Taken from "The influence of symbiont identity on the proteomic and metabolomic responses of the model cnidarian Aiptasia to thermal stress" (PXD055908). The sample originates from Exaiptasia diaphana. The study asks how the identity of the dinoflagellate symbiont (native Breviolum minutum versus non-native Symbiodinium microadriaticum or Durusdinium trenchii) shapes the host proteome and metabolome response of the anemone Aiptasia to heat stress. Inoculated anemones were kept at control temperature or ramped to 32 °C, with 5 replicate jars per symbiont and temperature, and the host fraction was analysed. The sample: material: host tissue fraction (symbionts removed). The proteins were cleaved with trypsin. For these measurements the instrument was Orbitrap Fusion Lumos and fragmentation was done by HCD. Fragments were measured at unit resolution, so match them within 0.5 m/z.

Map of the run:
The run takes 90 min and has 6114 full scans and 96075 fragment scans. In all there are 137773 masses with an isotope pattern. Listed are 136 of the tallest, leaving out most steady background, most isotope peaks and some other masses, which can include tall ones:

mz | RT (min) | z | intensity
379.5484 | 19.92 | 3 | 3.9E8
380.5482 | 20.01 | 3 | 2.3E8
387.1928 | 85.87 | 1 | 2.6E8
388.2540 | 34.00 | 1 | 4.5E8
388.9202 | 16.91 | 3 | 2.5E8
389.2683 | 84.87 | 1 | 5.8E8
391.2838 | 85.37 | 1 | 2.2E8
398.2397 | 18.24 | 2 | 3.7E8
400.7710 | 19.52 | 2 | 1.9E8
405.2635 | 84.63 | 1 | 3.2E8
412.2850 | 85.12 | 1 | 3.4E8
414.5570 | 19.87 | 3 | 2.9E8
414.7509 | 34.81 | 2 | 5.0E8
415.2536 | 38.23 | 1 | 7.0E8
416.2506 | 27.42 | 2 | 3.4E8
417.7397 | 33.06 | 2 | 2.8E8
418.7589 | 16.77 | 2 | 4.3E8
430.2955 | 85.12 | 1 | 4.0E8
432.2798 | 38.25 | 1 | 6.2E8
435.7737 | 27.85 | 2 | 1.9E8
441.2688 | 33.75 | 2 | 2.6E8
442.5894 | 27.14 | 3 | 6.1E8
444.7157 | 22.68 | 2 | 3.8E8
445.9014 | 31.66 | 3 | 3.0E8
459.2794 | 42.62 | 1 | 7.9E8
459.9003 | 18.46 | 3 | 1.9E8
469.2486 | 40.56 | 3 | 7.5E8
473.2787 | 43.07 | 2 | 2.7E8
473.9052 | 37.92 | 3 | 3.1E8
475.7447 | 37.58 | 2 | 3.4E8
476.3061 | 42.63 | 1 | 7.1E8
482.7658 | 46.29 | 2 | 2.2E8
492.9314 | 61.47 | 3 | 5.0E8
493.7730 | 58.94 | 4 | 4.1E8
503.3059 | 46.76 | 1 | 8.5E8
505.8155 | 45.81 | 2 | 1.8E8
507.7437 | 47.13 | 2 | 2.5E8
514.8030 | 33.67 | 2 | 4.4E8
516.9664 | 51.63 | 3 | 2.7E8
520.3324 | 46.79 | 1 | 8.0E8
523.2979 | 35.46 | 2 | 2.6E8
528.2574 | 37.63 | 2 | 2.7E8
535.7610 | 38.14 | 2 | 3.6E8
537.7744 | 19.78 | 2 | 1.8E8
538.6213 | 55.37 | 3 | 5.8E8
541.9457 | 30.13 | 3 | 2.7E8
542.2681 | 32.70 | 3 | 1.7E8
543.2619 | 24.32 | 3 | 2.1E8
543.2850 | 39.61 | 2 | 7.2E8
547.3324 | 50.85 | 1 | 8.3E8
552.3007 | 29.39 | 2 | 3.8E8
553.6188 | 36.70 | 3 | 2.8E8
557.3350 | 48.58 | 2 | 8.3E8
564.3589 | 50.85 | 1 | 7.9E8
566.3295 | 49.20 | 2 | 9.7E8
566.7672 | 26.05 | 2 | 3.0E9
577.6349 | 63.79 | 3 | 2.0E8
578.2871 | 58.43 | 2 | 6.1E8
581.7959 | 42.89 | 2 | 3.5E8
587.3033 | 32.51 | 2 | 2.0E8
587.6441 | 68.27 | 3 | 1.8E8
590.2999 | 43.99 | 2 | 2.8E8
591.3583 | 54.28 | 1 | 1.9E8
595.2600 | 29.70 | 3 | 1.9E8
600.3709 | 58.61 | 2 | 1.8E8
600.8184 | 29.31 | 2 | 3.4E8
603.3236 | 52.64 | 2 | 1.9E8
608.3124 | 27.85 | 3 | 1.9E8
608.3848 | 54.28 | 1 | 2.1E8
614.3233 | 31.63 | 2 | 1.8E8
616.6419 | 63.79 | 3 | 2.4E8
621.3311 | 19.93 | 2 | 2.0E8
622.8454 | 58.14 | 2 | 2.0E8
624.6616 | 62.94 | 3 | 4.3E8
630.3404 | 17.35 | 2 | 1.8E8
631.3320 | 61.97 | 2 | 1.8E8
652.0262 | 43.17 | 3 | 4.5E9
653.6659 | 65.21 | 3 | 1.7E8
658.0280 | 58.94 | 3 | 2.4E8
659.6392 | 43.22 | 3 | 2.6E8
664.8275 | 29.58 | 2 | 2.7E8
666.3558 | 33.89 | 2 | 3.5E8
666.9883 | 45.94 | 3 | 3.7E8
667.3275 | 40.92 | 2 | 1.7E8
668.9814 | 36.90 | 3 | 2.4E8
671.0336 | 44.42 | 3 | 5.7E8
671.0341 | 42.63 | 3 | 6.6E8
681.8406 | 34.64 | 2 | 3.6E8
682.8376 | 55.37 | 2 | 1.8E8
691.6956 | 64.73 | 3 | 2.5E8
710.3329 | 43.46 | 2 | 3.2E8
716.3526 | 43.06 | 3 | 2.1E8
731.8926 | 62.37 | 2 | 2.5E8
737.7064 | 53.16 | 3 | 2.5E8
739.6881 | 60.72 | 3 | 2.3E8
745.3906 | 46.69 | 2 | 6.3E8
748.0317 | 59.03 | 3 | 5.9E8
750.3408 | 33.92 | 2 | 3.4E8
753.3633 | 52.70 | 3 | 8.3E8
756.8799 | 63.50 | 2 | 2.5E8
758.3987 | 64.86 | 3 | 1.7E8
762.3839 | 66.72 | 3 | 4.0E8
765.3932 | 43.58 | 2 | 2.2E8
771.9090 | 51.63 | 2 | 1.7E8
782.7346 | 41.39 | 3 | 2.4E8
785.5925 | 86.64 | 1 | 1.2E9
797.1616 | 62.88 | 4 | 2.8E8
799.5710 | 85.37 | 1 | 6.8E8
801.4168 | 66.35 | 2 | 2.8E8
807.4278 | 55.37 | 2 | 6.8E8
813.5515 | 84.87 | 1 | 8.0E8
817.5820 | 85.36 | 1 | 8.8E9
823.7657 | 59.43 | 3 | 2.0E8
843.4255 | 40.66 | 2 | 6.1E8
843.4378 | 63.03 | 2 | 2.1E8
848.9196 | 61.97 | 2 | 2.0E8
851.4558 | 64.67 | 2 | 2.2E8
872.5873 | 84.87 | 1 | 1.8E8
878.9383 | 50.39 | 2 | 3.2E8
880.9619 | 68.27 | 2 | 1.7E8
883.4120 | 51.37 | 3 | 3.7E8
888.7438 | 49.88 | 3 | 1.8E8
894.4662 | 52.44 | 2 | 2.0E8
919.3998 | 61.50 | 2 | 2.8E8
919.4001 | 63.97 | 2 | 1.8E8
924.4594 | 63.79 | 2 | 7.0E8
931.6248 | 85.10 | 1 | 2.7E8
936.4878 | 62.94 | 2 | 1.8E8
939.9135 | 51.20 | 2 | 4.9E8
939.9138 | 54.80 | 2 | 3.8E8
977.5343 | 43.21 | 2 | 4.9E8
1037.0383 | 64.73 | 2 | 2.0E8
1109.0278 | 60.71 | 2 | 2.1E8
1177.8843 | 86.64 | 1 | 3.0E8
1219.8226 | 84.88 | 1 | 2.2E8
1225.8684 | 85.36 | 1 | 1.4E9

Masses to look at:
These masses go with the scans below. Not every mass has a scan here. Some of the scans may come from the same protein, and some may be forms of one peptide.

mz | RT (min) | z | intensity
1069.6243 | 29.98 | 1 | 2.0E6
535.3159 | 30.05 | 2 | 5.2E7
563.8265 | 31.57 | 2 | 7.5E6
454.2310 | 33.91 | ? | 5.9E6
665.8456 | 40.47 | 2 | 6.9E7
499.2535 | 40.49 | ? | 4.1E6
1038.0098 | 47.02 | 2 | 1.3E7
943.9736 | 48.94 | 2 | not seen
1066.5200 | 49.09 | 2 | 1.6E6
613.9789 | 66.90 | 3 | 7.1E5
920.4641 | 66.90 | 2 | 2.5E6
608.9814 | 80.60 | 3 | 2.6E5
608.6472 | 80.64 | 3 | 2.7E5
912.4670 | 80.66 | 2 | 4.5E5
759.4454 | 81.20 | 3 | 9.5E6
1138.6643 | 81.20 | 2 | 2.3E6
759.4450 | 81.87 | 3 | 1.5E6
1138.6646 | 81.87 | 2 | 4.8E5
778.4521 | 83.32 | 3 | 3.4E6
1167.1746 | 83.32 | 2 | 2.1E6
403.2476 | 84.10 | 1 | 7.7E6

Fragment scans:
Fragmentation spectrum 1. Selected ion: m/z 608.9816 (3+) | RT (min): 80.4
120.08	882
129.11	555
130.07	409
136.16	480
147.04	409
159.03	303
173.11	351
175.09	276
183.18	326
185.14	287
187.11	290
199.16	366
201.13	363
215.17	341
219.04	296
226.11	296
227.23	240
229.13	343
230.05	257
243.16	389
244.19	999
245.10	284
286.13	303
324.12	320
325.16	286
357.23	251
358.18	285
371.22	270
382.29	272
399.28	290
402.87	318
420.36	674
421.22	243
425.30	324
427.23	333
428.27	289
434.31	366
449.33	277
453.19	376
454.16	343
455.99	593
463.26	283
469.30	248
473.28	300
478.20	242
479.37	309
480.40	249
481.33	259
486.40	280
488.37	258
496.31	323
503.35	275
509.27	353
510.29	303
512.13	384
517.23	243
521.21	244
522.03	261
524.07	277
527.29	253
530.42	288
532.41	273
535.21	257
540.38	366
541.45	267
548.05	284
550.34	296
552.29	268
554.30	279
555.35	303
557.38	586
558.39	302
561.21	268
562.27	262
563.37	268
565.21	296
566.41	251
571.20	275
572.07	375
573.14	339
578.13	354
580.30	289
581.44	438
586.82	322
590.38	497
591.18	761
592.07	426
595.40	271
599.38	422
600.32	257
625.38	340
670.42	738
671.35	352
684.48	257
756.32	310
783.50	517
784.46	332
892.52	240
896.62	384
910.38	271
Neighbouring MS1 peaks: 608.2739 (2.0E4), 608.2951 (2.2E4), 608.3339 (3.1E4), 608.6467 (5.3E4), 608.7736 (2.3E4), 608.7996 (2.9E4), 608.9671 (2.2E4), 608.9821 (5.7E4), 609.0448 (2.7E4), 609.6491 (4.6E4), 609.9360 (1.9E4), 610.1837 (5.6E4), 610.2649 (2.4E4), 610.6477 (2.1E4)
Interpreted peaks: 147.04 is y1 +K | 244.19 is y2 +P | 357.23 is y3 +L | 428.27 is y4 +A | 557.38 is y5 +E | 670.42 is y6 +L | 783.50 is y7 +I | 896.62 is y8 +L | 756.32 is b7 | 521.21 is b10²⁺ +TAL | 129.11 is y1-H2O | 910.38 is b9-H2O | 120.08 is a1 | 136.16 is Y immonium | 671.35 is y6 isotope | 784.46 is y7 isotope
Proposed peptides:
1) M(ox)YGDAAMTALILEALPK as its M+1 isotope	likely
2) MYGDAAM(ox)TALILEALPK as its M+1 isotope	long shot
From: Band 7 domain-containing protein (A0A913WYE1)

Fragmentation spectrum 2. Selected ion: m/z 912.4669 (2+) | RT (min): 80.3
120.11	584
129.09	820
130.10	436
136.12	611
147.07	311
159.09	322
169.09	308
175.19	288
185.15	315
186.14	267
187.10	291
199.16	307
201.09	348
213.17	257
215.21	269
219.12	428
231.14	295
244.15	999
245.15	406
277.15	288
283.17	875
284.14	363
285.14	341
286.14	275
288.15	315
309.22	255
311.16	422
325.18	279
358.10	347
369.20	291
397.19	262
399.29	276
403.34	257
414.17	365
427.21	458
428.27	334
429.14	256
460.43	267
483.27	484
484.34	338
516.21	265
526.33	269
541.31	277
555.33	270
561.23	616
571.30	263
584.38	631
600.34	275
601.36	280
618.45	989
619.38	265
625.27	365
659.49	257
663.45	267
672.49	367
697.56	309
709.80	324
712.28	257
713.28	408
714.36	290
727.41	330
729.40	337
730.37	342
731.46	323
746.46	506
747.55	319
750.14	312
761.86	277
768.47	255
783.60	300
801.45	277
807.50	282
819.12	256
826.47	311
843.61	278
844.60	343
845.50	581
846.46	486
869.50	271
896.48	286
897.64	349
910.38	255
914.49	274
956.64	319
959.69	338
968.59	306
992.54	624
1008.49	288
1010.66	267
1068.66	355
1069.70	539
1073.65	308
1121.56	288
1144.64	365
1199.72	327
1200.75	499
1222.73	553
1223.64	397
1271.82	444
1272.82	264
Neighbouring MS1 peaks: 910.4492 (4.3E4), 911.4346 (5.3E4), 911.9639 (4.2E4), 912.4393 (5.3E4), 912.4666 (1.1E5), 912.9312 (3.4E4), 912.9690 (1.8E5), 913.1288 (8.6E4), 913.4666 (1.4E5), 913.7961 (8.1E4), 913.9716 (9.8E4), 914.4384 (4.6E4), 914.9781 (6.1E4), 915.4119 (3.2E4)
Interpreted peaks: 147.07 is y1 +K | 244.15 is y2 +P | 783.60 is y7 | 896.48 is y8 +L | 1068.66 is y10 +TA | 1199.72 is y11 +M | 600.34 is y11²⁺ | 311.16 is b2 +M(ox)Y | 483.27 is b4 +GD | 625.27 is b6 +AA | 129.09 is y1-H2O | 910.38 is b9-H2O | 120.11 is a1 | 283.17 is a2 | 526.33 is a5 | 136.12 is Y immonium
Proposed peptides:
1) M(ox)YGDAAMTALILEALPK	near certain
From: Band 7 domain-containing protein (A0A913WYE1)

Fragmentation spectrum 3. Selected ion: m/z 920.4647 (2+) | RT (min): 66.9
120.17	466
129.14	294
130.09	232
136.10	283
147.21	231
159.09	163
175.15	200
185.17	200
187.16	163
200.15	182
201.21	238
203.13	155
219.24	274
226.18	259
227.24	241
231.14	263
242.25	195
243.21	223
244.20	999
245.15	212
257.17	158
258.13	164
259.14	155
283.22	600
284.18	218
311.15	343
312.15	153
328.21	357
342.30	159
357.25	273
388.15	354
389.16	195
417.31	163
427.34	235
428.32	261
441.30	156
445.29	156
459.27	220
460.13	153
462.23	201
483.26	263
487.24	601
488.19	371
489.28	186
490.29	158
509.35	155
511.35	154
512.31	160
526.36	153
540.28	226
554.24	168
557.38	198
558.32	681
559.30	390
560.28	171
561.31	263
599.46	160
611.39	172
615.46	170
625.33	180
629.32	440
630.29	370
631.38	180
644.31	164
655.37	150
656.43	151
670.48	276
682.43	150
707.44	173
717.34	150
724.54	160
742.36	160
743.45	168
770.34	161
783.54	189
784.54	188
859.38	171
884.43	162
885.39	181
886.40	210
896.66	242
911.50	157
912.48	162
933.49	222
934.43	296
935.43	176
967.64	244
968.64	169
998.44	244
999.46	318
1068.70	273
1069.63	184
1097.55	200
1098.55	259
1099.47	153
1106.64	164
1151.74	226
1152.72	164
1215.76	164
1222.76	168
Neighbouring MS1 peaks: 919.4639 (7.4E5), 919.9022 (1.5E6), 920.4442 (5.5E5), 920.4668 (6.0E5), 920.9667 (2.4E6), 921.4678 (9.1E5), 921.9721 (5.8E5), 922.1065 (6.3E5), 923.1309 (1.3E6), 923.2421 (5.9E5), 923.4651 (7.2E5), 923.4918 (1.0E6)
Relative to scan 2, the neutral mass is about 16.00 Da heavier. The peaks in common include that scan's b2, b4, b6, y1, y2, y7, y8 and y10. Moved by the same mass: that scan's y11 to 1215.76.
Interpreted peaks: 147.21 is y1 +K | 244.20 is y2 +P | 357.25 is y3 +L | 428.32 is y4 +A | 557.38 is y5 +E | 670.48 is y6 +L | 783.54 is y7 +I | 896.66 is y8 +L | 967.64 is y9 +A | 1068.70 is y10 +T | 1215.76 is y11 +M(ox) | 311.15 is b2 +M(ox)Y | 483.26 is b4 +GD | 554.24 is b5 +A | 625.33 is b6 +A | 129.14 is y1-H2O | 226.18 is y2-H2O | 120.17 is a1 | 283.22 is a2 | 911.50 is precursor-H2O²⁺ | 136.10 is Y immonium | 968.64 is y9 isotope | 1069.63 is y10 isotope
Proposed peptides:
1) M(ox)YGDAAM(ox)TALILEALPK	near certain
From: Band 7 domain-containing protein (A0A913WYE1)

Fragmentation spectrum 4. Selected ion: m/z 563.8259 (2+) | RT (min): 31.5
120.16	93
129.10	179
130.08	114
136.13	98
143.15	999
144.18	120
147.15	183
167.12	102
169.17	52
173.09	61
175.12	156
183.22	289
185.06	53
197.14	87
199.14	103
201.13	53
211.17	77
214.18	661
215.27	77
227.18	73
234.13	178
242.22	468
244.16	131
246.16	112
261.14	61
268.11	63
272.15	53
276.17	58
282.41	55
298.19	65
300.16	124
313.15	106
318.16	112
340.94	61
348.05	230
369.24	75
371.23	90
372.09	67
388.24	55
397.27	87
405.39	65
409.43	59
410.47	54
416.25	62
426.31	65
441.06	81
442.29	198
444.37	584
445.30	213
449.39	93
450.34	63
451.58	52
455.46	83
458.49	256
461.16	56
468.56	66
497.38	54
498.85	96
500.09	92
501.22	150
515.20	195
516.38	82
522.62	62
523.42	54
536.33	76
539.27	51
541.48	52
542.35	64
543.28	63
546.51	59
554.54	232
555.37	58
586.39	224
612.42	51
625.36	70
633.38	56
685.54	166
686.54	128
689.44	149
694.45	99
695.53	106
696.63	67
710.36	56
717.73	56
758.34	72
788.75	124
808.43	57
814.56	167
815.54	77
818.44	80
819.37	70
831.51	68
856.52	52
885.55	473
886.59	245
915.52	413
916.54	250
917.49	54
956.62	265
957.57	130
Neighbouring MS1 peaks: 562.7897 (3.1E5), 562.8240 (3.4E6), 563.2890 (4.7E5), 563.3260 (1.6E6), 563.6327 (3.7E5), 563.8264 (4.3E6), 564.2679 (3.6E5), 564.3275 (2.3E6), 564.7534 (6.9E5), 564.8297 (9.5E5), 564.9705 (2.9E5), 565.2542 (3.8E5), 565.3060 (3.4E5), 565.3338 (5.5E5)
Interpreted peaks: 147.15 is y1 +K | 234.13 is y2 +S | 444.37 is y4 +PL | 586.39 is y6 +AA | 685.54 is y7 +V | 814.56 is y8 +E | 885.55 is y9 +A | 956.62 is y10 +A | 242.22 is b2 +(cam)-LA | 313.15 is b3 +A | 442.29 is b4 +E | 541.48 is b5 +V | 612.42 is b6 +A | 129.10 is y1-H2O | 426.31 is y4-H2O | 497.38 is y5-H2O | 143.15 is a1 | 214.18 is a2 | 445.30 is y4 isotope | 815.54 is y8 isotope | 886.59 is y9 isotope | 957.57 is y10 isotope
Proposed peptides:
1) (cam)-LAAEVAAPLSK	likely
From: Band 7 domain-containing protein (A0A913WYE1), if the peptide is right

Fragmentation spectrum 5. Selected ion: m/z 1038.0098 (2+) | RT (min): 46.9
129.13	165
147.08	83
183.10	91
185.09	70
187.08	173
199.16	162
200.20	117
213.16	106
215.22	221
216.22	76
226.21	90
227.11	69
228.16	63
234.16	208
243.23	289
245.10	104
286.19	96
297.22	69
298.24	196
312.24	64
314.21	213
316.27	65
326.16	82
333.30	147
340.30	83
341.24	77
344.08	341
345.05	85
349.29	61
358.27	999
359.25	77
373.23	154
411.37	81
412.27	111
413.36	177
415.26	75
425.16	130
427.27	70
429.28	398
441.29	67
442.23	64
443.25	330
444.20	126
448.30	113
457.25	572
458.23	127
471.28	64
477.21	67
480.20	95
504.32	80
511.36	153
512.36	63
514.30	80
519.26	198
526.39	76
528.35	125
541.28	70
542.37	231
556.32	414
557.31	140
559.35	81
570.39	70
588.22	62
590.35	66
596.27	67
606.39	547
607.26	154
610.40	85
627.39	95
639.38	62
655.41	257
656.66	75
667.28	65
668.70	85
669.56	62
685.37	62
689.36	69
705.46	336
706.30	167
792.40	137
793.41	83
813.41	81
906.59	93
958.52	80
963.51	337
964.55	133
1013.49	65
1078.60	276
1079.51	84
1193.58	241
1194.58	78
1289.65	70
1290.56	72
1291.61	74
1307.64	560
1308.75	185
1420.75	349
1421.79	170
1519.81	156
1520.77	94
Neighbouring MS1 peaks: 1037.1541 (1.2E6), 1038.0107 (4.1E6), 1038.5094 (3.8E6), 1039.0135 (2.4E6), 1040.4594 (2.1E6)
Interpreted peaks: 147.08 is y1 +K | 234.16 is y2 +S | 333.30 is y3 +V | 519.26 is y5 +GE | 606.39 is y6 +S | 705.46 is y7 +V | 792.40 is y8 +S | 906.59 is y9 +N | 963.51 is y10 +G | 1078.60 is y11 +D | 1193.58 is y12 +D | 1307.64 is y13 +N | 1420.75 is y14 +I | 1519.81 is y15 +V | 243.23 is b2 +IE | 358.27 is b3 +D | 457.25 is b4 +V | 556.32 is b5 +V | 655.41 is b6 +V | 129.13 is y1-H2O | 316.27 is y3-NH3 | 1289.65 is y13-H2O | 1290.56 is y13-NH3 | 340.30 is b3-H2O | 215.22 is a2 | 429.28 is a4 | 528.35 is a5 | 627.39 is a6 | 359.25 is b3 isotope | 458.23 is b4 isotope | 557.31 is b5 isotope | 607.26 is y6 isotope | 706.30 is y7 isotope | 793.41 is y8 isotope | 964.55 is y10 isotope | 1079.51 is y11 isotope | 1194.58 is y12 isotope | 1308.75 is y13 isotope | 1421.79 is y14 isotope | 1520.77 is y15 isotope
Proposed peptides:
1) IEDVVVINDDGNSVSGEVSK	near certain
From: Band 7 domain-containing protein (A0A913WYE1)

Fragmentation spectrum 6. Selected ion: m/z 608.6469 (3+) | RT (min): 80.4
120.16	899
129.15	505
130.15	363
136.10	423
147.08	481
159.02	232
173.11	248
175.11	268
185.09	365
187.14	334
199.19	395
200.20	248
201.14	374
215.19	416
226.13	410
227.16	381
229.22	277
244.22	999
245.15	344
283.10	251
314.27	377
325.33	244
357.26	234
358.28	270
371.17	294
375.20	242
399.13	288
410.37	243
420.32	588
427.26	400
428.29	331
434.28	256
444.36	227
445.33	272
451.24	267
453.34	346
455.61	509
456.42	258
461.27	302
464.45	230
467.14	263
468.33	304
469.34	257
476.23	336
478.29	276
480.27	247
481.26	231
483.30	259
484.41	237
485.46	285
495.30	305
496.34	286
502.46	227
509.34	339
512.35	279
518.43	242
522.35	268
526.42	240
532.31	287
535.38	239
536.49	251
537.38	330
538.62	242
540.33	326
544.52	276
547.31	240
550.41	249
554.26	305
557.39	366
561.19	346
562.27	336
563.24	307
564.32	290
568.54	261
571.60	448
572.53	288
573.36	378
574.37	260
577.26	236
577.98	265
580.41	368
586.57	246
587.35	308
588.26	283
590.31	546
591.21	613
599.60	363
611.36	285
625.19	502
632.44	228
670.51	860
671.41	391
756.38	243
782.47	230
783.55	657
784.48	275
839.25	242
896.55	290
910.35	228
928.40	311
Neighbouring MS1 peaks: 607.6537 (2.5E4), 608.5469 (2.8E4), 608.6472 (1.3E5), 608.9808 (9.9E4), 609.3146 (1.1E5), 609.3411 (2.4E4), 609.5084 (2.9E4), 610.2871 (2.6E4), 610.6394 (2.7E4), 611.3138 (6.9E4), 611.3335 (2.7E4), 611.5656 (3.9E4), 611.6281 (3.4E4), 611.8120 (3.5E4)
The same neutral mass as scan 2, in a different charge state and at about the same time. Recurring here: scan 2's b4, b6, y1, y2, y7 and y8.
Interpreted peaks: 147.08 is y1 +K | 244.22 is y2 +P | 357.26 is y3 +L | 428.29 is y4 +A | 557.39 is y5 +E | 670.51 is y6 +L | 783.55 is y7 +I | 896.55 is y8 +L | 483.30 is b4 | 554.26 is b5 +A | 625.19 is b6 +A | 756.38 is b7 +M | 928.40 is b9 +TA | 577.98 is b11²⁺ +LI | 129.15 is y1-H2O | 410.37 is y4-H2O | 910.35 is b9-H2O | 120.16 is a1 | 136.10 is Y immonium | 784.48 is y7 isotope
Proposed peptides:
1) M(ox)YGDAAMTALILEALPK	very likely
2) MYGDAAM(ox)TALILEALPK	long shot
From: Band 7 domain-containing protein (A0A913WYE1)

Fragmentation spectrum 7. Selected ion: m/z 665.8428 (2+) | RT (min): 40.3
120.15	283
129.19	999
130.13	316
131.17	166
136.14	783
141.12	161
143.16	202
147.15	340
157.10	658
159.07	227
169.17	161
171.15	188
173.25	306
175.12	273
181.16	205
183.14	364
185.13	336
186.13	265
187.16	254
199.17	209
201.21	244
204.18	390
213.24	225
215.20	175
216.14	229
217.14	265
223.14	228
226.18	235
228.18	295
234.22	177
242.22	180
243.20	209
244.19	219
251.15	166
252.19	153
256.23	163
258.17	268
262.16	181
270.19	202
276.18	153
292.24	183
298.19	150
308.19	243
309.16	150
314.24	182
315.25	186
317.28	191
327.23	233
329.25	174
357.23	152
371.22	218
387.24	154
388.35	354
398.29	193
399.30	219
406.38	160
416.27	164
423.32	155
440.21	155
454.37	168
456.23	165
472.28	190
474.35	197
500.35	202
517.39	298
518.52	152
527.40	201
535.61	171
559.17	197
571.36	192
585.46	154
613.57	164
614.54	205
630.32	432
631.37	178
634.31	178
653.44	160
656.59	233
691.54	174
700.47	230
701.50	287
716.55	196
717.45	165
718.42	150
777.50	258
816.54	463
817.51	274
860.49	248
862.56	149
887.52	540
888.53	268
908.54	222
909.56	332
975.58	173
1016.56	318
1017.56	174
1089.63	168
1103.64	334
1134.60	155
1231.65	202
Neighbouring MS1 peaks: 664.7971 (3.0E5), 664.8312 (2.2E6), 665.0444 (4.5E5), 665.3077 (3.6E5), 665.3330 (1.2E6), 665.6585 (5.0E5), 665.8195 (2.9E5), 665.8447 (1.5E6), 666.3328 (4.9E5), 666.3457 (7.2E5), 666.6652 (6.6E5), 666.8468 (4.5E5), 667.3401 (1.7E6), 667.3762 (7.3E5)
Interpreted peaks: 147.15 is y1 +K | 204.18 is y2 +G | 317.28 is y3 +I | 388.35 is y4 +A | 517.39 is y5 +E | 701.50 is y7 +AI | 816.54 is y8 +D | 887.52 is y9 +A | 1016.56 is y10 +E | 1103.64 is y11 +S | 1231.65 is y13 +GA | 157.10 is b2 +VG | 228.18 is b3 +A | 315.25 is b4 +S | 630.32 is b7 +EAD | 129.19 is a2 | 416.27 is a5 | 631.37 is b7 isotope | 817.51 is y8 isotope | 888.53 is y9 isotope | 1017.56 is y10 isotope
Proposed peptides:
1) VGASEADAIEAIGK	near certain
From: Band 7 domain-containing protein (A0A913WYE1)

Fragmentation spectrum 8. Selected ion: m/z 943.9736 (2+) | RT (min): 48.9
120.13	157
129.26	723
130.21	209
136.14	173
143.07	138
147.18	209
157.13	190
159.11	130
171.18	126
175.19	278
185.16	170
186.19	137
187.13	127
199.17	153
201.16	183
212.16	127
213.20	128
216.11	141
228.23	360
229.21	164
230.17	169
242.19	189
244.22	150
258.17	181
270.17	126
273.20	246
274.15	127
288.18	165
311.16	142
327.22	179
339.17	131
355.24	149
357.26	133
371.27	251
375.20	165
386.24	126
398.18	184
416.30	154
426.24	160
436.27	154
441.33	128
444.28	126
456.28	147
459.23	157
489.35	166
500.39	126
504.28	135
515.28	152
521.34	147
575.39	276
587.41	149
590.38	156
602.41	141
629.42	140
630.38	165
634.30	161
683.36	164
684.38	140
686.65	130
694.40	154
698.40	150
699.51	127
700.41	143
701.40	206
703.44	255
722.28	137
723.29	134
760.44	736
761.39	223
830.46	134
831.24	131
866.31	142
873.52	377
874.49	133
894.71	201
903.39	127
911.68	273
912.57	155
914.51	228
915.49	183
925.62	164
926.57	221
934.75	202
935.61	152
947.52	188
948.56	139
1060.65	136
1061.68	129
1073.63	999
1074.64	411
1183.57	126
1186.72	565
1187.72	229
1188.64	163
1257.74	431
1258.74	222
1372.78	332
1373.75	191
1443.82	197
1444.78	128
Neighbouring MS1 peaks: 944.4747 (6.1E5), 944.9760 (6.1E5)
Relative to scan 7, the neutral mass is about 556.26 Da heavier. The peaks in common include scan 7's b2, b3 and b7. Shifted by that mass: that scan's y1 to 703.44 (y6 here), y2 to 760.44 (y7 here), y3 to 873.52 (y8 here), y5 to 1073.63 (y10 here), y7 to 1257.74 (y12 here).
Interpreted peaks: 175.19 is y1 +R | 375.20 is y3 +AE | 504.28 is y4 +E | 575.39 is y5 +A | 703.44 is y6 +K | 760.44 is y7 +G | 873.52 is y8 +I | 1073.63 is y10 +EA | 1186.72 is y11 +I | 1257.74 is y12 +A | 629.42 is y12²⁺ | 1372.78 is y13 +D | 1443.82 is y14 +A | 830.46 is y16²⁺ +SE | 894.71 is y18²⁺ +GA | 157.13 is b2 +VG | 228.23 is b3 +A | 444.28 is b5 +SE | 515.28 is b6 +A | 630.38 is b7 +D | 701.40 is b8 +A | 357.26 is y3-H2O | 926.57 is y9-H2O | 426.24 is b5-H2O | 683.36 is b8-H2O | 129.26 is a2 | 416.30 is a5 | 602.41 is a7 | 761.39 is y7 isotope | 874.49 is y8 isotope | 1074.64 is y10 isotope | 1187.72 is y11 isotope | 1258.74 is y12 isotope | 1373.75 is y13 isotope | 1444.78 is y14 isotope
Proposed peptides:
1) VGASEADAIEAIGKAEAER	near certain
From: Band 7 domain-containing protein (A0A913WYE1)

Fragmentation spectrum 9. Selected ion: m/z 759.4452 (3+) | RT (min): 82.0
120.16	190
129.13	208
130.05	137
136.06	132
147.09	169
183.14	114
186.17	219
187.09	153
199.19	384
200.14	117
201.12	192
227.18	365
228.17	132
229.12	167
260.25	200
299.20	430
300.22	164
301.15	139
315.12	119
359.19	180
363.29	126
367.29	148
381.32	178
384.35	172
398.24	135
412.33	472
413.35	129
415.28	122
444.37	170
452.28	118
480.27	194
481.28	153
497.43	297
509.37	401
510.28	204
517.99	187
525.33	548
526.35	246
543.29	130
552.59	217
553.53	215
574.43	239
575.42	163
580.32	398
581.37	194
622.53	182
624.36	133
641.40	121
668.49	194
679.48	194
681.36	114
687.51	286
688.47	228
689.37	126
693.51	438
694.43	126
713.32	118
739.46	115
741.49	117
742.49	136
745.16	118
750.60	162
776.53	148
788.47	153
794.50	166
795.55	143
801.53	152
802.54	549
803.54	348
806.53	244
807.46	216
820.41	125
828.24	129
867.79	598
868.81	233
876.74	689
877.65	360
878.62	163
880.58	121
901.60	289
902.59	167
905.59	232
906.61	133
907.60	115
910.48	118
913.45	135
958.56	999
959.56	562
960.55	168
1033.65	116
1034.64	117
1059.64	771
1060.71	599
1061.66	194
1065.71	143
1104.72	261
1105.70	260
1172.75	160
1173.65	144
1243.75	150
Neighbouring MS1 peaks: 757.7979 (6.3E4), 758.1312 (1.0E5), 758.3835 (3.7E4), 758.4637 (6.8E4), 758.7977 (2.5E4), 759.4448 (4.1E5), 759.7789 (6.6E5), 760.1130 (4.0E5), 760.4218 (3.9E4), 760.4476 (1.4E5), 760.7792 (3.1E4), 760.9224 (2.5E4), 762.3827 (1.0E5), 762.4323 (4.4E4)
Interpreted peaks: 147.09 is y1 +K | 260.25 is y2 +L | 359.19 is y3 +V | 574.43 is y5 +SQ | 687.51 is y6 +L | 802.54 is y7 +D | 901.60 is y8 +V | 958.56 is y9 +G | 1059.64 is y10 +T | 1172.75 is y11 +L | 1243.75 is y12 +A | 828.24 is y16²⁺ | 876.74 is y17²⁺ +P | 227.18 is b2 +LL | 412.33 is b4 +GQ | 525.33 is b5 +L | 806.53 is b8 +PPS | 905.59 is b9 +V | 1033.65 is b10 +Q | 1104.72 is b11 +A | 1065.71 is b21²⁺ | 129.13 is y1-H2O | 788.47 is b8-H2O | 199.19 is a2 | 384.35 is a4 | 497.43 is a5 | 622.53 is y12²⁺ or b6 | 413.35 is b4 isotope | 526.35 is b5 isotope | 803.54 is y7 isotope | 902.59 is y8 isotope | 906.61 is b9 isotope | 1060.71 is y10 isotope | 1173.65 is y11 isotope
Proposed peptides:
1) LLGQLPPSVQALTGVDLSQVLK	near certain
From: Band 7 domain-containing protein (A0A913WYE1)

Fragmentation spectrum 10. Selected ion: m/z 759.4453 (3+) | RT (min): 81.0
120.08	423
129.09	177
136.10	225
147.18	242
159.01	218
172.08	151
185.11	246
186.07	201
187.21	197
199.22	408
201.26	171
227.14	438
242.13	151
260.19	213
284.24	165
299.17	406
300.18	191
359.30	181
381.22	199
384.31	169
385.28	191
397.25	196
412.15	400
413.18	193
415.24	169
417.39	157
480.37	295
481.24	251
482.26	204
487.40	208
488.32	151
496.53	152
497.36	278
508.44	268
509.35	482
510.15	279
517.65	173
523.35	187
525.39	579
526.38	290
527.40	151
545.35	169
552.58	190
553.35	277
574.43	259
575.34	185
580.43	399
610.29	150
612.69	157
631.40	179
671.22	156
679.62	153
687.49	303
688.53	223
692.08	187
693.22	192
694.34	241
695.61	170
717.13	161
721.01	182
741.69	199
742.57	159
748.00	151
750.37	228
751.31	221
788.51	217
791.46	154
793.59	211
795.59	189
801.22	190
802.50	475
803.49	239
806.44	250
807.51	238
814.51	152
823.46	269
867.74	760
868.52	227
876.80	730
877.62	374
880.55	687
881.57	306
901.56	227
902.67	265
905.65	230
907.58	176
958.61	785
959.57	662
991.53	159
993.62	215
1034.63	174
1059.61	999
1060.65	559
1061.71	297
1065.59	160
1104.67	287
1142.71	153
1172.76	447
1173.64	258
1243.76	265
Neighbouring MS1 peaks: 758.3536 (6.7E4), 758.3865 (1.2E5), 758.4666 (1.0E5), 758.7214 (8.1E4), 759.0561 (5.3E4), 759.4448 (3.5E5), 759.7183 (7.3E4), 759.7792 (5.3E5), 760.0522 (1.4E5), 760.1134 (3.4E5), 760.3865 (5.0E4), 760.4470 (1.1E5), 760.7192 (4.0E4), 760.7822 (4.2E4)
Same precursor as scan 9. Recurring here: that scan's y6, y7, y8, y9, y10, y11, y12 and y17²⁺.
Interpreted peaks: 147.18 is y1 +K | 260.19 is y2 +L | 359.30 is y3 +V | 487.40 is y4 +Q | 574.43 is y5 +S | 687.49 is y6 +L | 802.50 is y7 +D | 901.56 is y8 +V | 958.61 is y9 +G | 1059.61 is y10 +T | 1172.76 is y11 +L | 1243.76 is y12 +A | 876.80 is y17²⁺ | 227.14 is b2 +LL | 284.24 is b3 +G | 412.15 is b4 +Q | 525.39 is b5 +L | 806.44 is b8 +PPS | 905.65 is b9 +V | 1104.67 is b11 +QA | 795.59 is b16²⁺ | 1065.59 is b21²⁺ | 129.09 is y1-H2O | 788.51 is b8-H2O | 679.62 is b14-H2O²⁺ | 199.22 is a2 | 384.31 is a4 | 497.36 is a5 | 803.49 is y7 isotope | 1060.65 is y10 isotope | 1173.64 is y11 isotope
Proposed peptides:
1) LLGQLPPSVQALTGVDLSQVLK	near certain
From: Band 7 domain-containing protein (A0A913WYE1)

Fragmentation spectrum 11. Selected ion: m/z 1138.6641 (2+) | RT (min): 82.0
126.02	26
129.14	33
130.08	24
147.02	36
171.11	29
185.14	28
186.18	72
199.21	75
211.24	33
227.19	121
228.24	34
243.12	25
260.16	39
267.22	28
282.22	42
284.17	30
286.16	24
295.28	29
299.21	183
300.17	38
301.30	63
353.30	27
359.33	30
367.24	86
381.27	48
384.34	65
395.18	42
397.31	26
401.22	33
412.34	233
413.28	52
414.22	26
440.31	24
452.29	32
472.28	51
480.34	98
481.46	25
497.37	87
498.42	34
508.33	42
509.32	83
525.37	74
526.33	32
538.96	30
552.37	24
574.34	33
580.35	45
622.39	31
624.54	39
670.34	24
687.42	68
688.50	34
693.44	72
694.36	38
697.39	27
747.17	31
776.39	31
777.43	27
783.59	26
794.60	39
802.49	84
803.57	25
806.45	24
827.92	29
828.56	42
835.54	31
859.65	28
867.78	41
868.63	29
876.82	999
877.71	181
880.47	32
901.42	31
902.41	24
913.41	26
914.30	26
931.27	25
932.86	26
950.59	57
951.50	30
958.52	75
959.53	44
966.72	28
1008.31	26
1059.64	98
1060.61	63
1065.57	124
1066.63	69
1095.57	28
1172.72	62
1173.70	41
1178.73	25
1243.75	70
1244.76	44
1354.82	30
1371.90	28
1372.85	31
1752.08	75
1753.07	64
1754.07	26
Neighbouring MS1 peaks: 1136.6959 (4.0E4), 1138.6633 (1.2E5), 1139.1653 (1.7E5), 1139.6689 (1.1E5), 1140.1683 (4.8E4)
Same neutral mass as scan 9, at another charge and at about the same time. The peaks in common include scan 9's y6, y7, y8, y9, y10, y11, y12 and y17²⁺.
Interpreted peaks: 147.02 is y1 +K | 260.16 is y2 +L | 359.33 is y3 +V | 574.34 is y5 +SQ | 687.42 is y6 +L | 802.49 is y7 +D | 901.42 is y8 +V | 958.52 is y9 +G | 1059.64 is y10 +T | 1172.72 is y11 +L | 1243.75 is y12 +A | 1371.90 is y13 +Q | 1752.08 is y17 | 876.82 is y17²⁺ | 227.19 is b2 +LL | 284.17 is b3 +G | 412.34 is b4 +Q | 525.37 is b5 +L | 622.39 is b6 +P | 806.45 is b8 +PS | 129.14 is y1-H2O | 1354.82 is y13-NH3 | 395.18 is b4-NH3 | 508.33 is b5-NH3 | 199.21 is a2 | 384.34 is a4 | 497.37 is a5 | 413.28 is b4 isotope | 526.33 is b5 isotope | 688.50 is y6 isotope | 803.57 is y7 isotope | 959.53 is y9 isotope | 1060.61 is y10 isotope | 1173.70 is y11 isotope | 1244.76 is y12 isotope | 1372.85 is y13 isotope | 1753.07 is y17 isotope
Proposed peptides:
1) LLGQLPPSVQALTGVDLSQVLK	near certain
From: Band 7 domain-containing protein (A0A913WYE1)

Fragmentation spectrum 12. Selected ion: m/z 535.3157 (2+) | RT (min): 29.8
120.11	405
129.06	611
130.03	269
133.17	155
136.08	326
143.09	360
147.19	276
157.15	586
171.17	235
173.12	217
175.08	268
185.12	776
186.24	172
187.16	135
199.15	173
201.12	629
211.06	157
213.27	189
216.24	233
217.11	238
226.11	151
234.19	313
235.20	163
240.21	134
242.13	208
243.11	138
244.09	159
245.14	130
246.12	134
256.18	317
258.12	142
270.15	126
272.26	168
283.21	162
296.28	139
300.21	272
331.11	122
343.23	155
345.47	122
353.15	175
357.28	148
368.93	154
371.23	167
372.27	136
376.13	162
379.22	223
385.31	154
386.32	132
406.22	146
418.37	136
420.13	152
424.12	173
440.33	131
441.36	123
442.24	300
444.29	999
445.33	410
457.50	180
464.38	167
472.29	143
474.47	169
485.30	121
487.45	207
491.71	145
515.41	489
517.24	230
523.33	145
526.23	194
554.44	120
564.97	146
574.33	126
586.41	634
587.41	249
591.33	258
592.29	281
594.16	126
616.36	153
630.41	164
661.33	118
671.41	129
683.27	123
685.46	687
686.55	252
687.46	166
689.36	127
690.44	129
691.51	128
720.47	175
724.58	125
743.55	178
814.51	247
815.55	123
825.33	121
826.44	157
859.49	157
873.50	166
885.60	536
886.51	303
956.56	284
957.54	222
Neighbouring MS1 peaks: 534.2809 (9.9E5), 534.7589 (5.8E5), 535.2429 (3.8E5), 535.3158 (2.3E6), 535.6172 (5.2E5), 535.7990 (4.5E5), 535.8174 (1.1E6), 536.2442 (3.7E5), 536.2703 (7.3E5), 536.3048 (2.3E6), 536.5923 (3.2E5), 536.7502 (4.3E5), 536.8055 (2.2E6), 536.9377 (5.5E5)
Interpreted peaks: 147.19 is y1 +K | 234.19 is y2 +S | 444.29 is y4 +PL | 515.41 is y5 +A | 586.41 is y6 +A | 685.46 is y7 +V | 814.51 is y8 +E | 885.60 is y9 +A | 956.56 is y10 +A | 185.12 is b2 +LA | 256.18 is b3 +A | 385.31 is b4 +E | 129.06 is y1-H2O | 217.11 is y2-NH3 | 157.15 is a2 | 357.28 is a4 | 445.33 is y4 isotope | 587.41 is y6 isotope | 686.55 is y7 isotope | 815.55 is y8 isotope | 886.51 is y9 isotope | 957.54 is y10 isotope
Proposed peptides:
1) LAAEVAAPLSK	near certain
From: Band 7 domain-containing protein (A0A913WYE1)

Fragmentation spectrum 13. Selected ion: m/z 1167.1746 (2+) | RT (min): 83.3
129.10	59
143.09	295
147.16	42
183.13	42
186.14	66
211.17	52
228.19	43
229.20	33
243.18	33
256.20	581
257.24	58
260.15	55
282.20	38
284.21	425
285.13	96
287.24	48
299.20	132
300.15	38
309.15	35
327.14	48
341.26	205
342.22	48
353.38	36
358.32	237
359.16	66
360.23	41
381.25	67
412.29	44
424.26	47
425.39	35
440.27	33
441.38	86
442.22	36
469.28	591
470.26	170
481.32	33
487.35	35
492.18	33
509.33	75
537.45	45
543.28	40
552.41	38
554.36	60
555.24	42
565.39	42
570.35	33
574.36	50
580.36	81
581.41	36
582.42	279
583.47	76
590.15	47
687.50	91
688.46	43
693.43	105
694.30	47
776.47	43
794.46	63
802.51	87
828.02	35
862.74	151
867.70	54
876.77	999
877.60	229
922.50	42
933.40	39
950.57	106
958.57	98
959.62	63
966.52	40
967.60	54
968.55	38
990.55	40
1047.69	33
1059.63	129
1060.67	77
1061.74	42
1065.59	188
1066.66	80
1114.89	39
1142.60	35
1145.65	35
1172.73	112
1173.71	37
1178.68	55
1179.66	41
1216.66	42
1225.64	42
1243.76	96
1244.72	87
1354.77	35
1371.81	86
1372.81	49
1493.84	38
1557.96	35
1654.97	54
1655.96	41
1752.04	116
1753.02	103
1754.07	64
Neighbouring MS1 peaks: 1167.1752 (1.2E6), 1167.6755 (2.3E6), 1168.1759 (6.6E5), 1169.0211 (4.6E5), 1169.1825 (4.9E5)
Compared with scan 10, this peptide measures about 57.02 Da heavier. The peaks in common include scan 10's y5, y6, y7, y9, y10, y11, y12 and y17²⁺. Shifted by that mass: that scan's b2 to 284.21, b3 to 341.26, b4 to 469.28, b5 to 582.42.
Interpreted peaks: 147.16 is y1 +K | 260.15 is y2 +L | 487.35 is y4 +QV | 574.36 is y5 +S | 687.50 is y6 +L | 802.51 is y7 +D | 958.57 is y9 +GV | 1059.63 is y10 +T | 1172.73 is y11 +L | 1243.76 is y12 +A | 1371.81 is y13 +Q | 1557.96 is y15 +SV | 1654.97 is y16 +P | 828.02 is y16²⁺ | 1752.04 is y17 +P | 876.77 is y17²⁺ | 284.21 is b2 +(cam)-LL | 341.26 is b3 +G | 469.28 is b4 +Q | 582.42 is b5 +L | 776.47 is b7 +PP | 129.10 is y1-H2O | 243.18 is y2-NH3 | 1354.77 is y13-NH3 | 565.39 is b5-NH3 | 143.09 is a1 | 256.20 is a2 | 441.38 is a4 | 554.36 is a5 | 470.26 is b4 isotope | 583.47 is b5 isotope | 688.46 is y6 isotope | 959.62 is y9 isotope | 1060.67 is y10 isotope | 1173.71 is y11 isotope | 1244.72 is y12 isotope | 1372.81 is y13 isotope | 1655.96 is y16 isotope | 1753.02 is y17 isotope
Proposed peptides:
1) (cam)-LLGQLPPSVQALTGVDLSQVLK	likely
From: Band 7 domain-containing protein (A0A913WYE1), if the peptide is right

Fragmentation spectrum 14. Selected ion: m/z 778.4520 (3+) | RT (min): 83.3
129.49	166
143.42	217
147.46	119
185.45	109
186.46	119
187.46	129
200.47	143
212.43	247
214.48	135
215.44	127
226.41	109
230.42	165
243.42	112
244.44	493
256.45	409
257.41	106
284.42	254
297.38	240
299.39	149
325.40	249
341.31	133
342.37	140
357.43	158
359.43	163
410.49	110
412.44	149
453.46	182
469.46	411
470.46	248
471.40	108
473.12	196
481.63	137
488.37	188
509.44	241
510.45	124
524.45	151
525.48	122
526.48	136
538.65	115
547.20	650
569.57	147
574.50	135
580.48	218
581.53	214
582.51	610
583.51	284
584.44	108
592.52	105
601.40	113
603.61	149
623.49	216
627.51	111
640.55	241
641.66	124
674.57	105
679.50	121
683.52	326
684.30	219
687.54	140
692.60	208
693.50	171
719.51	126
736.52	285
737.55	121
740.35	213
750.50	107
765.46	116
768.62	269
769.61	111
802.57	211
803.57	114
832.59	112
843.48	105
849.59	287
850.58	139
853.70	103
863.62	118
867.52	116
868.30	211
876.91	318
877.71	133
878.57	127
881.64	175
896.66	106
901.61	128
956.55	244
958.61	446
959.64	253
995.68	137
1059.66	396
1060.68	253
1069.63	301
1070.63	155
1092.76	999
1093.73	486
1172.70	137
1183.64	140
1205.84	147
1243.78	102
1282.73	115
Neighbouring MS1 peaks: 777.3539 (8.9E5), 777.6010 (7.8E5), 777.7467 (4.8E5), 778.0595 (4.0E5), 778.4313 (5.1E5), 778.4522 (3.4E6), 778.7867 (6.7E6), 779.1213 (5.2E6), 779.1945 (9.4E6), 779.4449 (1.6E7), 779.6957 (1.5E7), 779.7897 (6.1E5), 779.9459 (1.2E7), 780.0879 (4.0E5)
Relative to scan 10, this peptide measures about 57.02 Da heavier. Recurring here: that scan's y6, y7, y8, y9, y10, y11, y12 and y17²⁺. Moved by the same mass: scan 10's b2 to 284.42, b3 to 341.31, b5 to 582.51, b8 to 863.62.
Interpreted peaks: 359.43 is y3 +VLK | 244.44 is y4²⁺ +Q | 574.50 is y5 +S | 687.54 is y6 +L | 802.57 is y7 +D | 901.61 is y8 +V | 958.61 is y9 +G | 1059.66 is y10 +T | 1172.70 is y11 +L | 1243.78 is y12 +A | 876.91 is y17²⁺ | 284.42 is b2 +(cam)-LL | 341.31 is b3 +G | 582.51 is b5 +QL | 679.50 is b6 +P | 863.62 is b8 +PS | 342.37 is y3-NH3 | 256.45 is a2 | 469.46 is b4 or y4-H2O | 583.51 is b5 isotope | 803.57 is y7 isotope | 959.64 is y9 isotope | 1060.68 is y10 isotope
Proposed peptides:
1) (cam)-LLGQLPPSVQALTGVDLSQVLK	likely
From: Band 7 domain-containing protein (A0A913WYE1), if the peptide is right

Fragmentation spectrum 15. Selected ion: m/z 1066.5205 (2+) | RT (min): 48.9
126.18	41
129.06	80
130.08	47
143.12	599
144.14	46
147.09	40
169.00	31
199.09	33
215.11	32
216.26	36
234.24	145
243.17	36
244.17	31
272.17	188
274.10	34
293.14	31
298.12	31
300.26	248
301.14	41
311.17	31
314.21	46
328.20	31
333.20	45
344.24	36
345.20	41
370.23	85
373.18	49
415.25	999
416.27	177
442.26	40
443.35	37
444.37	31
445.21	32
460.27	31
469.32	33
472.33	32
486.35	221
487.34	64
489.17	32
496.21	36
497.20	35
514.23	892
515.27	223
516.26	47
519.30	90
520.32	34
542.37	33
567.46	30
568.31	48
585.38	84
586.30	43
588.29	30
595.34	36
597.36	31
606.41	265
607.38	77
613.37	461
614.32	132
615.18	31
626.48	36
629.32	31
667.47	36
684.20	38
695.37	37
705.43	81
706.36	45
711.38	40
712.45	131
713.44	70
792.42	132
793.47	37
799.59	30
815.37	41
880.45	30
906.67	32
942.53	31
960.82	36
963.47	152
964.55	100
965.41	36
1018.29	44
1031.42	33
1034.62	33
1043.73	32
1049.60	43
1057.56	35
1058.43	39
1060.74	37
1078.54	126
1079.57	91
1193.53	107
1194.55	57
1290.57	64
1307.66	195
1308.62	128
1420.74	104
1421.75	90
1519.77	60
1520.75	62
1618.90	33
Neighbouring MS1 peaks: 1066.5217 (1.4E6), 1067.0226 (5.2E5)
Against scan 5, this peptide measures about 57.02 Da heavier. Shared peaks include that scan's y7, y8, y10, y11, y12, y13, y14 and y15. Moved by the same mass: that scan's b2 to 300.26, b3 to 415.25, b4 to 514.23, b5 to 613.37, b6 to 712.45.
Interpreted peaks: 147.09 is y1 +K | 234.24 is y2 +S | 333.20 is y3 +V | 519.30 is y5 +GE | 606.41 is y6 +S | 705.43 is y7 +V | 792.42 is y8 +S | 963.47 is y10 +GN | 1078.54 is y11 +D | 1193.53 is y12 +D | 597.36 is y12²⁺ | 1307.66 is y13 +N | 1420.74 is y14 +I | 1519.77 is y15 +V | 1618.90 is y16 +V | 300.26 is b2 +(cam)-IE | 415.25 is b3 +D | 514.23 is b4 +V | 613.37 is b5 +V | 712.45 is b6 +V | 129.06 is y1-H2O | 216.26 is y2-H2O | 445.21 is y4-NH3 | 1290.57 is y13-NH3 | 496.21 is b4-H2O | 595.34 is b5-H2O | 143.12 is a1 | 272.17 is a2 | 486.35 is a4 | 585.38 is a5 | 1057.56 is precursor-H2O²⁺ | 416.27 is b3 isotope | 515.27 is b4 isotope | 520.32 is y5 isotope | 607.38 is y6 isotope | 614.32 is b5 isotope | 706.36 is y7 isotope | 713.44 is b6 isotope | 793.47 is y8 isotope | 964.55 is y10 isotope | 1079.57 is y11 isotope | 1194.55 is y12 isotope | 1308.62 is y13 isotope | 1421.75 is y14 isotope | 1520.75 is y15 isotope
Proposed peptides:
1) (cam)-IEDVVVINDDGNSVSGEVSK	likely
From: Band 7 domain-containing protein (A0A913WYE1), if the peptide is right

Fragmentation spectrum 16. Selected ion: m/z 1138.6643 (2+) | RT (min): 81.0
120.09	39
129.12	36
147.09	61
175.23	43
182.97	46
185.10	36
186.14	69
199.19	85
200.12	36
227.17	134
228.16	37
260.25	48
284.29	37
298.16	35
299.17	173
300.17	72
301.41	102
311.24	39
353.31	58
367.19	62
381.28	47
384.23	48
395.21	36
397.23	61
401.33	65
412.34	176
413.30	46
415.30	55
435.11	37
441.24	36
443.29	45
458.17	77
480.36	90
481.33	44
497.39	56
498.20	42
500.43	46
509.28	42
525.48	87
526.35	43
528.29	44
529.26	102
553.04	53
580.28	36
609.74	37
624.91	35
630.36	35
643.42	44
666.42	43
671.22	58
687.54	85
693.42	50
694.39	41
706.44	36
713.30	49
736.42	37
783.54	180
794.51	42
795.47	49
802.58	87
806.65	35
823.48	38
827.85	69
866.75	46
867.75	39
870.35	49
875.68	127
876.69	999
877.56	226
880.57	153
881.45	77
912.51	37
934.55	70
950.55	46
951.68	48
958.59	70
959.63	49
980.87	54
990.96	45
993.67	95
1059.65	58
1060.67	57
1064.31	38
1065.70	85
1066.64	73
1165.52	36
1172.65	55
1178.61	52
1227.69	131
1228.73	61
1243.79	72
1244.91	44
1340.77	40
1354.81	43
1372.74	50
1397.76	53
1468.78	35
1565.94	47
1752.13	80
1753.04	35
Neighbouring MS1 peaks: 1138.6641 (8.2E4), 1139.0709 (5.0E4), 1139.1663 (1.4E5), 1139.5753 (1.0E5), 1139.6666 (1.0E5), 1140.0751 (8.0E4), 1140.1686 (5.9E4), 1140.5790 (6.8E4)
The same neutral mass as scan 10, in a different charge state and at about the same time. Shared peaks include that scan's y1, y2, y6, y7, y9, y10, y12 and y17²⁺.
Interpreted peaks: 147.09 is y1 +K | 260.25 is y2 +L | 687.54 is y6 | 802.58 is y7 +D | 958.59 is y9 +GV | 1059.65 is y10 +T | 1243.79 is y12 +AL | 1752.13 is y17 | 876.69 is y17²⁺ | 227.17 is b2 +LL | 284.29 is b3 +G | 412.34 is b4 +Q | 525.48 is b5 +L | 806.65 is b8 +PPS | 129.12 is y1-H2O | 1354.81 is y13-NH3 | 199.19 is a2 | 497.39 is a5 | 413.30 is b4 isotope | 959.63 is y9 isotope | 1244.91 is y12 isotope | 1753.04 is y17 isotope
Proposed peptides:
1) LLGQLPPSVQALTGVDLSQVLK	near certain
From: Band 7 domain-containing protein (A0A913WYE1)

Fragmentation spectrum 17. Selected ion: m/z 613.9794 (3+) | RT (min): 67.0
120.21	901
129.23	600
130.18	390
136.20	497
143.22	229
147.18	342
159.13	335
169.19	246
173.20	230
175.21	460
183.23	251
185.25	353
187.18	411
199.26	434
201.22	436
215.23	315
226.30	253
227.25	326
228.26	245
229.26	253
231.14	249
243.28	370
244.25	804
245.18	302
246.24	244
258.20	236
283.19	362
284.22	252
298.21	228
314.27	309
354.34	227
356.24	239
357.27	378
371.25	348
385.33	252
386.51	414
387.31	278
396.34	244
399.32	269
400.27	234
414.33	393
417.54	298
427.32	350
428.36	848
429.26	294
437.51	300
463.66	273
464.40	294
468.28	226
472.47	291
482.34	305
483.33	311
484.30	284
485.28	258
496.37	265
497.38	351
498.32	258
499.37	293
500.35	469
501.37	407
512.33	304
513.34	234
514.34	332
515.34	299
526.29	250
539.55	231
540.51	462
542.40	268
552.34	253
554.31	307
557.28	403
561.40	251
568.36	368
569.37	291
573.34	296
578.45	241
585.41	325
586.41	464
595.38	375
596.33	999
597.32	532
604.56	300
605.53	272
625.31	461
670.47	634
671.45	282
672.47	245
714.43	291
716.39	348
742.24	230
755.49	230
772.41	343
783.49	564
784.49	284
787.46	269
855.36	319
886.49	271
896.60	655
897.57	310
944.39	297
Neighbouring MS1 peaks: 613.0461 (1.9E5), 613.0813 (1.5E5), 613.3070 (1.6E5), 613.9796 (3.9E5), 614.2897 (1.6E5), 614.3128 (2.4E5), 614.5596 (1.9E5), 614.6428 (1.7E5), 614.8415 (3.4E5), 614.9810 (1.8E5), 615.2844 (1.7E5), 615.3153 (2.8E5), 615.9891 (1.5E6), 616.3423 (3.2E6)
The same neutral mass as scan 3, at another charge and at about the same time. Shared peaks include that scan's y1, y2, y3, y4, y5, y6, y7 and y8.
Interpreted peaks: 147.18 is y1 +K | 244.25 is y2 +P | 357.27 is y3 +L | 428.36 is y4 +A | 557.28 is y5 +E | 670.47 is y6 +L | 783.49 is y7 +I | 896.60 is y8 +L | 554.31 is b5 | 625.31 is b6 +A | 437.51 is b8²⁺ +M(ox)T | 944.39 is b9 +A | 463.66 is b9-H2O²⁺ | 283.19 is a2 | 136.20 is Y immonium | 429.26 is y4 isotope | 671.45 is y6 isotope | 784.49 is y7 isotope | 897.57 is y8 isotope
Proposed peptides:
1) M(ox)YGDAAM(ox)TALILEALPK	near certain
From: Band 7 domain-containing protein (A0A913WYE1)

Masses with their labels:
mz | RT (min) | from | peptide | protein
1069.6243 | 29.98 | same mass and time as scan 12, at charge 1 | LAAEVAAPLSK | Band 7 domain-containing protein (A0A913WYE1)
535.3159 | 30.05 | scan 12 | LAAEVAAPLSK | Band 7 domain-containing protein (A0A913WYE1)
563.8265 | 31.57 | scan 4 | (cam)-LAAEVAAPLSK (uncertain) | Band 7 domain-containing protein (A0A913WYE1), if the peptide is right
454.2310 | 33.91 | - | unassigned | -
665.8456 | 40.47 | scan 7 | VGASEADAIEAIGK | Band 7 domain-containing protein (A0A913WYE1)
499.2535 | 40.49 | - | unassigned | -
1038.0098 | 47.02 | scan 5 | IEDVVVINDDGNSVSGEVSK | Band 7 domain-containing protein (A0A913WYE1)
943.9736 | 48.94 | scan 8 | VGASEADAIEAIGKAEAER | Band 7 domain-containing protein (A0A913WYE1)
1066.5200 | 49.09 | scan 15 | (cam)-IEDVVVINDDGNSVSGEVSK (uncertain) | Band 7 domain-containing protein (A0A913WYE1), if the peptide is right
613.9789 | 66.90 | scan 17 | M(ox)YGDAAM(ox)TALILEALPK | Band 7 domain-containing protein (A0A913WYE1)
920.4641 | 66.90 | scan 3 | M(ox)YGDAAM(ox)TALILEALPK | Band 7 domain-containing protein (A0A913WYE1)
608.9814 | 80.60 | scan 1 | M(ox)YGDAAMTALILEALPK as its M+1 isotope (site uncertain) | Band 7 domain-containing protein (A0A913WYE1)
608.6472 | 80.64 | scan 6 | M(ox)YGDAAMTALILEALPK (site uncertain) | Band 7 domain-containing protein (A0A913WYE1)
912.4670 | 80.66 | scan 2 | M(ox)YGDAAMTALILEALPK | Band 7 domain-containing protein (A0A913WYE1)
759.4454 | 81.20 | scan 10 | LLGQLPPSVQALTGVDLSQVLK | Band 7 domain-containing protein (A0A913WYE1)
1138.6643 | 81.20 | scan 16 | LLGQLPPSVQALTGVDLSQVLK | Band 7 domain-containing protein (A0A913WYE1)
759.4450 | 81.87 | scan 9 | LLGQLPPSVQALTGVDLSQVLK | Band 7 domain-containing protein (A0A913WYE1)
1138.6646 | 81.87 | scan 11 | LLGQLPPSVQALTGVDLSQVLK | Band 7 domain-containing protein (A0A913WYE1)
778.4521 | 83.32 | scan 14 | (cam)-LLGQLPPSVQALTGVDLSQVLK (uncertain) | Band 7 domain-containing protein (A0A913WYE1), if the peptide is right
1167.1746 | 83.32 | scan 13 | (cam)-LLGQLPPSVQALTGVDLSQVLK (uncertain) | Band 7 domain-containing protein (A0A913WYE1), if the peptide is right
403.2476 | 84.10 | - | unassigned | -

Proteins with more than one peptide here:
- Scans 1, 2, 3, 5, 6, 7, 8, 9, 10, 11, 12, 16 and 17: 6 peptides of Band 7 domain-containing protein (A0A913WYE1). These scans cover residues 322-340 and 350-419 of its 427 residues. Scans 4, 13, 14 and 15 may belong here too.